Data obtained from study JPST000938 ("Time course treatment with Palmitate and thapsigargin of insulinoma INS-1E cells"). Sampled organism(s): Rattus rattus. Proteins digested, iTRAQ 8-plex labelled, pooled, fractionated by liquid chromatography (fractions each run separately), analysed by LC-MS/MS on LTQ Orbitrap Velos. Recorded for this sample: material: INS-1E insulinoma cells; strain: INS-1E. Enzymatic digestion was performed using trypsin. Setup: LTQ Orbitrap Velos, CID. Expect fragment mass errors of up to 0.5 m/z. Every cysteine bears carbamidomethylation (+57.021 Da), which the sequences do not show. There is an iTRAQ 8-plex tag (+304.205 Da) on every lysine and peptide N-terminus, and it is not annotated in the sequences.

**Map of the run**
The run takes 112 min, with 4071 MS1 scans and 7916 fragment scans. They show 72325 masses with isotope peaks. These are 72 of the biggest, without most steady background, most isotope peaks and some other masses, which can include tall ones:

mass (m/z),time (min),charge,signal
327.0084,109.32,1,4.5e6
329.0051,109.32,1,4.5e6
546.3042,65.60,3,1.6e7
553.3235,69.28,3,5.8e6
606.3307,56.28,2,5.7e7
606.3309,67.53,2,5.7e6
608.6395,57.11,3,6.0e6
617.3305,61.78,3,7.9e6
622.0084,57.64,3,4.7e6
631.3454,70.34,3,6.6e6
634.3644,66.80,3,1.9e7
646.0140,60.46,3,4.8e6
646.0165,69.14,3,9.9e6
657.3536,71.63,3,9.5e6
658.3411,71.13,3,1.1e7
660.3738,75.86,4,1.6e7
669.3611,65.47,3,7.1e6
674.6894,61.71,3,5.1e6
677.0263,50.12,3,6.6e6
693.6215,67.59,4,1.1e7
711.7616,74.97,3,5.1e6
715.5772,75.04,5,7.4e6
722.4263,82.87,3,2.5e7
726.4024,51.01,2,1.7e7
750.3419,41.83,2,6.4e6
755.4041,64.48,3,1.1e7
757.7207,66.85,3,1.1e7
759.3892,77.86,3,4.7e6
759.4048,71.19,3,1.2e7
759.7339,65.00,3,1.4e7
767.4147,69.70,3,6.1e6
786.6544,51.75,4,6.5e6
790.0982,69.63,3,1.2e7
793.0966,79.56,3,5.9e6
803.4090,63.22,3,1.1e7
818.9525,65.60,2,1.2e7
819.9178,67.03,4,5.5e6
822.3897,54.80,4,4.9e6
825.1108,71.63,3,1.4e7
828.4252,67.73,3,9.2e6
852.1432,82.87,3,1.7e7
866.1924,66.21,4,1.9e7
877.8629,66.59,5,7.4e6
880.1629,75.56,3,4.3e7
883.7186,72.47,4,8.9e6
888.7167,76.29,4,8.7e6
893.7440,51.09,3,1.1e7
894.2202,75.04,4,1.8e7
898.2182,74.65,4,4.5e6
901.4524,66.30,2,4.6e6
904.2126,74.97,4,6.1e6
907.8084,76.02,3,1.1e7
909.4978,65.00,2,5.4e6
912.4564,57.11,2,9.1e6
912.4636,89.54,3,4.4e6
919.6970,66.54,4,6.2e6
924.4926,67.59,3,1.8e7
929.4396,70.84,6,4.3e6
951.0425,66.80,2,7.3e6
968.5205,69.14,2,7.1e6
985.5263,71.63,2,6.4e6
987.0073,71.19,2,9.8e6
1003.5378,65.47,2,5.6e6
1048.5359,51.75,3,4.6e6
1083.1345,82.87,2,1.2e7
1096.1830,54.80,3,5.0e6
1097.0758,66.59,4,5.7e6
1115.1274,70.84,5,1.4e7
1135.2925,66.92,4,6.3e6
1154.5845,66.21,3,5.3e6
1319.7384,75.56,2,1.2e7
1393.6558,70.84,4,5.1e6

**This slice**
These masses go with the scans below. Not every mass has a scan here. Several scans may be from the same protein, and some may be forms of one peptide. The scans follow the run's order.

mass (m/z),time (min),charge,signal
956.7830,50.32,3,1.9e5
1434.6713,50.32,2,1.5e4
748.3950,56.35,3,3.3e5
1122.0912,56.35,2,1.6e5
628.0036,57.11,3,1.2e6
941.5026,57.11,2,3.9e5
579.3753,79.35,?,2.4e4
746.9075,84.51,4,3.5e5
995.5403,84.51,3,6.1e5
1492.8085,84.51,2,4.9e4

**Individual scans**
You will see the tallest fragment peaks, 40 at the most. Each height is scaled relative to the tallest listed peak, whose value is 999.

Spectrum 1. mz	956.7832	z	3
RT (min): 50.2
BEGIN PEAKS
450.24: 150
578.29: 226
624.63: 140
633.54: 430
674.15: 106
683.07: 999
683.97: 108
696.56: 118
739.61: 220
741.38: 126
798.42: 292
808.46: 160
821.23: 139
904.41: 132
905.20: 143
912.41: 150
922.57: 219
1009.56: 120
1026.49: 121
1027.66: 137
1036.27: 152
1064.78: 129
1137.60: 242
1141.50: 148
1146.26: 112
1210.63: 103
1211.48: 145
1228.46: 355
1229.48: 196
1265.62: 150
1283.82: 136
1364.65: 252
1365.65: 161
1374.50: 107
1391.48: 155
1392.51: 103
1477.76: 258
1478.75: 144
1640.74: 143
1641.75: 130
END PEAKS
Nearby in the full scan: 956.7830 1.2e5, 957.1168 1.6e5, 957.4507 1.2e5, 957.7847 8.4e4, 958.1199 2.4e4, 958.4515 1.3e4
Ion assignments: 450.24 y_3 +M[Oxidation]QR; 578.29 y_4 +Q; 741.38 y_5 +Y; 798.42 y_6 +G; 912.41 y_7 +N; 1026.49 y_8 +N; 1141.50 y_9 +D; 1228.46 y_10 +S; 1391.48 y_11 +Y; 696.56 y_11++; 808.46 b_5; 922.57 b_6 +N; 1009.56 b_7 +S; 1137.60 b_8 +Q; 1265.62 b_9 +Q; 633.54 b_9++; 1364.65 b_10 +V; 683.07 b_10++; 1477.76 b_11 +L; 739.61 b_11++; 1640.74 b_12 +Y; 821.23 b_12++; 1036.27 b_16++; 1064.78 b_17++ +G; 1146.26 b_18++ +Y; 1283.82 b_20++ +QM[Oxidation]; 1211.48 y_10-NH3; 904.41 b_6-H2O; 1229.48 y_10 isotope; 1365.65 b_10 isotope; 1392.51 y_11 isotope; 1478.75 b_11 isotope; 1641.75 b_12 isotope
Peptide call: TSSDLNSQQVLYSDNNGYQM[Oxidation]QR
Match confidence: firm
From: Ab2-450 (Man2b2, Q7TP34, Rattus norvegicus)

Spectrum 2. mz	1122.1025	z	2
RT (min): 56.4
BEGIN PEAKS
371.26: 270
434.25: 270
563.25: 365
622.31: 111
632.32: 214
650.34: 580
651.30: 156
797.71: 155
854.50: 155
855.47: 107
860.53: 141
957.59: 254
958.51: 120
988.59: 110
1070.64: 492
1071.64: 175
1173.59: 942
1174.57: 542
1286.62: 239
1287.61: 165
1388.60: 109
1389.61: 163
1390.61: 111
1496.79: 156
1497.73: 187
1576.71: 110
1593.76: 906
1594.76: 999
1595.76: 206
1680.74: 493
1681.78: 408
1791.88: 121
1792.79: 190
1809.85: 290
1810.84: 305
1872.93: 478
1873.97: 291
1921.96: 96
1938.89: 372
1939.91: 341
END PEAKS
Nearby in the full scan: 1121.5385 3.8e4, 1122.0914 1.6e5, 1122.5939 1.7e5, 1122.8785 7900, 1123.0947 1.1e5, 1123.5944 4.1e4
Ion assignments: 371.26 y_3 +VPR; 860.53 y_8; 988.59 y_9 +Q; 1173.59 y_11 +GQ; 1286.62 y_12 +I; 1496.79 y_14 +PL; 1593.76 y_15 +P; 797.71 y_15++; 1680.74 y_16 +S; 1809.85 y_17 +E; 434.25 b_1 +E; 563.25 b_2 +E; 650.34 b_3 +S; 957.59 b_6 +PPL; 1070.64 b_7 +I; 1872.93 b_15; 1791.88 y_17-H2O; 632.32 b_3-H2O; 622.31 a_3; 651.30 b_3 isotope; 958.51 b_6 isotope; 1071.64 b_7 isotope; 1174.57 y_11 isotope; 1287.61 y_12 isotope; 1594.76 y_15 isotope; 1681.78 y_16 isotope; 1810.84 y_17 isotope; 1873.97 b_15 isotope
Peptide call: EESPPLIGQQSTVSDVPR
Match confidence: good
From: Fibronectin (Fn1, P04937, Rattus norvegicus)

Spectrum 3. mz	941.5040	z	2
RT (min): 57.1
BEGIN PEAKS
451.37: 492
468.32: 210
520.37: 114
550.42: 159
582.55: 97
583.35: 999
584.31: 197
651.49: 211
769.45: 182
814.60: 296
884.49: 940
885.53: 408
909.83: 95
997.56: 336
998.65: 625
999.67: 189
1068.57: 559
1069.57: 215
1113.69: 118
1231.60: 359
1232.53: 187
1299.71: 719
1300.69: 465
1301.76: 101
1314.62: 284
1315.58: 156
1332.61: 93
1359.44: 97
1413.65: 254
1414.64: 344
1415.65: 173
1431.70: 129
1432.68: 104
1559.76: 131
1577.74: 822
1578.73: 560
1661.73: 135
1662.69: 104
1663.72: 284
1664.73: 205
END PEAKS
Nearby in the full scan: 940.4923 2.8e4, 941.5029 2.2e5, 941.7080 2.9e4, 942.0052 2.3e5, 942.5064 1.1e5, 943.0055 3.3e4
Ion assignments: 451.37 y_1 +K; 550.42 y_2 +V; 651.49 y_3 +T; 814.60 y_4 +Y; 885.53 y_5 +A; 998.65 y_6 +L; 1113.69 y_7 +D; 1299.71 y_9 +GE; 1414.64 y_10 +D; 468.32 b_1 +Y; 583.35 b_2 +D; 769.45 b_4 +GE; 884.49 b_5 +D; 997.56 b_6 +L; 1068.57 b_7 +A; 1231.60 b_8 +Y; 1332.61 b_9 +T; 1431.70 b_10 +V; 1314.62 b_9-H2O; 1413.65 b_10-H2O; 584.31 b_2 isotope; 999.67 y_6 isotope; 1069.57 b_7 isotope; 1232.53 b_8 isotope; 1300.69 y_9 isotope; 1315.58 b_9-H2O isotope; 1415.65 y_10 isotope; 1432.68 b_10 isotope
Peptide call: YDGEDLAYTVK
Match confidence: firm
From: Fibronectin type III domain containing 3a (Fndc3a, A0A8I6AXU9, Rattus norvegicus)

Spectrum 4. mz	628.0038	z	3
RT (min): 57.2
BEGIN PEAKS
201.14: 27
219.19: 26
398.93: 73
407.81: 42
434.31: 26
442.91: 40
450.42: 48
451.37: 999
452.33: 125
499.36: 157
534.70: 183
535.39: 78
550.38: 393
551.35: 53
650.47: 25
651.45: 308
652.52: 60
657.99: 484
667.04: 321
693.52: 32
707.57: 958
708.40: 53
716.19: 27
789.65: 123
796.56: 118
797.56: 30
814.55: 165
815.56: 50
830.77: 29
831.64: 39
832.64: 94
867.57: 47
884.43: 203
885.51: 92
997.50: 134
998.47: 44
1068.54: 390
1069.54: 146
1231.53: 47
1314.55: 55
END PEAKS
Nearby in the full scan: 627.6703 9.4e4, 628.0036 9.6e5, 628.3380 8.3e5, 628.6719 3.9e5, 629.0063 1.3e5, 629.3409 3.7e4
The same neutral mass as scan 3, at another charge and at about the same time. Recurring here: that scan's b_5, b_6, b_7, b_8, y_1, y_2, y_3 and y_4.
Ion assignments: 451.37 y_1 +K; 550.38 y_2 +V; 651.45 y_3 +T; 814.55 y_4 +Y; 407.81 y_4++; 650.47 y_9++; 884.43 b_5; 442.91 b_5++; 997.50 b_6 +L; 499.36 b_6++; 1068.54 b_7 +A; 534.70 b_7++; 1231.53 b_8 +Y; 667.04 b_9++ +T; 796.56 y_4-H2O; 867.57 y_5-H2O; 1314.55 b_9-H2O; 657.99 b_9-H2O++; 707.57 b_10-H2O++ or y_10++; 452.33 y_1 isotope; 551.35 y_2 isotope; 652.52 y_3 isotope; 815.56 y_4 isotope; 998.47 b_6 isotope; 1069.54 b_7 isotope
Peptide call: YDGEDLAYTVK
Match confidence: firm
From: Fibronectin type III domain containing 3a (Fndc3a, A0A8I6AXU9, Rattus norvegicus)

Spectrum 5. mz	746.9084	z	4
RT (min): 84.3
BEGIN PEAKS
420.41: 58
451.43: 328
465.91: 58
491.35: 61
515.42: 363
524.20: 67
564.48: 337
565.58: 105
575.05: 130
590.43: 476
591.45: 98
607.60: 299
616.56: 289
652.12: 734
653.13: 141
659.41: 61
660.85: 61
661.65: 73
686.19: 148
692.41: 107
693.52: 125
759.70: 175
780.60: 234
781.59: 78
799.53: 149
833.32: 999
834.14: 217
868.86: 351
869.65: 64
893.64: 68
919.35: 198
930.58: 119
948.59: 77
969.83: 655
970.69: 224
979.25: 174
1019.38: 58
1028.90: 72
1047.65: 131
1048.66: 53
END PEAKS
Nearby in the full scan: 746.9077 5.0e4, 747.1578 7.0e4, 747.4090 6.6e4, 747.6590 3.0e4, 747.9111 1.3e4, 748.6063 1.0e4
Ion assignments: 451.43 y_1 +K; 564.48 y_2 +L; 693.52 y_3 +E; 780.60 y_4 +S; 893.64 y_5 +L; 759.70 y_11++; 833.32 y_12++ +F; 868.86 y_13++ +A; 919.35 y_14++ +T; 969.83 y_15++ +T; 1019.38 y_16++ +V; 491.35 b_2 +GE; 590.43 b_3 +V; 948.59 b_6 +PCT; 1047.65 b_7 +V; 575.05 b_8++ +T; 930.58 b_6-H2O; 565.58 y_2 isotope; 591.45 b_3 isotope; 781.59 y_4 isotope; 1048.66 b_7 isotope
Peptide call: GEVPCTVTTAFPLDEAVLSELK
Match confidence: firm
From: ATP synthase peripheral stalk subunit OSCP, mitochondrial (Atp5po, Q06647, Rattus norvegicus)

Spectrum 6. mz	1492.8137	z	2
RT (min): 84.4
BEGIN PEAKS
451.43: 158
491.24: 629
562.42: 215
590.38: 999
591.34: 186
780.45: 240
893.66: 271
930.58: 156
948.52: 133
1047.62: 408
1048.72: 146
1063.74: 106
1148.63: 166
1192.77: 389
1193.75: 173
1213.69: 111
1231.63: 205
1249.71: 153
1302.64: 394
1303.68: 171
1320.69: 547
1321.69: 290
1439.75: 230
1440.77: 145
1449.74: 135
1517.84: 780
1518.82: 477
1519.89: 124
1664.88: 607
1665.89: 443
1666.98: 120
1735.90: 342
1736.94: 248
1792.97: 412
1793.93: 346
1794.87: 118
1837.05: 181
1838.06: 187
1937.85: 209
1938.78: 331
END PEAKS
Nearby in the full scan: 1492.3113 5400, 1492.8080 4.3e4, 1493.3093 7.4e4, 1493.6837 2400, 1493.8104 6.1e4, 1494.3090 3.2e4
The same neutral mass as scan 5, in a different charge state and at about the same time. Recurring here: that scan's b_2, b_3, b_6, b_7, y_1, y_4 and y_5.
Ion assignments: 451.43 y_1 +K; 780.45 y_4 +SEL; 893.66 y_5 +L; 1063.74 y_7 +AV; 1192.77 y_8 +E; 1517.84 y_11 +PLD; 1664.88 y_12 +F; 1735.90 y_13 +A; 1837.05 y_14 +T; 491.24 b_2 +GE; 590.38 b_3 +V; 948.52 b_6 +PCT; 1047.62 b_7 +V; 1148.63 b_8 +T; 1249.71 b_9 +T; 1320.69 b_10 +A; 1792.97 b_14; 930.58 b_6-H2O; 1231.63 b_9-H2O; 1302.64 b_10-H2O; 1449.74 b_11-H2O; 562.42 a_3; 1439.75 a_11; 591.34 b_3 isotope; 1048.72 b_7 isotope; 1193.75 y_8 isotope; 1303.68 b_10-H2O isotope; 1321.69 b_10 isotope; 1518.82 y_11 isotope; 1665.89 y_12 isotope; 1736.94 y_13 isotope; 1793.93 b_14 isotope; 1838.06 y_14 isotope
Peptide call: GEVPCTVTTAFPLDEAVLSELK
Match confidence: firm
From: ATP synthase peripheral stalk subunit OSCP, mitochondrial (Atp5po, Q06647, Rattus norvegicus)

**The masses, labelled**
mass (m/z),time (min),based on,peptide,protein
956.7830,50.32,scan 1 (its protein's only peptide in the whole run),TSSDLNSQQVLYSDNNGYQM[Oxidation]QR,Man2b2 (rests on one peptide)
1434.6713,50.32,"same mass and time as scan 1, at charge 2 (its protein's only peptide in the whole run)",TSSDLNSQQVLYSDNNGYQM[Oxidation]QR,Man2b2 (rests on one peptide)
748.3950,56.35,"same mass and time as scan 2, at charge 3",EESPPLIGQQSTVSDVPR,Fn1
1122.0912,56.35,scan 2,EESPPLIGQQSTVSDVPR,Fn1
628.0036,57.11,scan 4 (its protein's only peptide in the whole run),YDGEDLAYTVK,Fndc3a (rests on one peptide)
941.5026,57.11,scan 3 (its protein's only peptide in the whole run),YDGEDLAYTVK,Fndc3a (rests on one peptide)
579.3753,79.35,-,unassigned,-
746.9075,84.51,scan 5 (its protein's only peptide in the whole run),GEVPCTVTTAFPLDEAVLSELK,Atp5po (rests on one peptide)
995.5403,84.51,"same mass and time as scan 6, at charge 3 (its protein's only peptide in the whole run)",GEVPCTVTTAFPLDEAVLSELK,Atp5po (rests on one peptide)
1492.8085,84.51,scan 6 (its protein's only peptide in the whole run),GEVPCTVTTAFPLDEAVLSELK,Atp5po (rests on one peptide)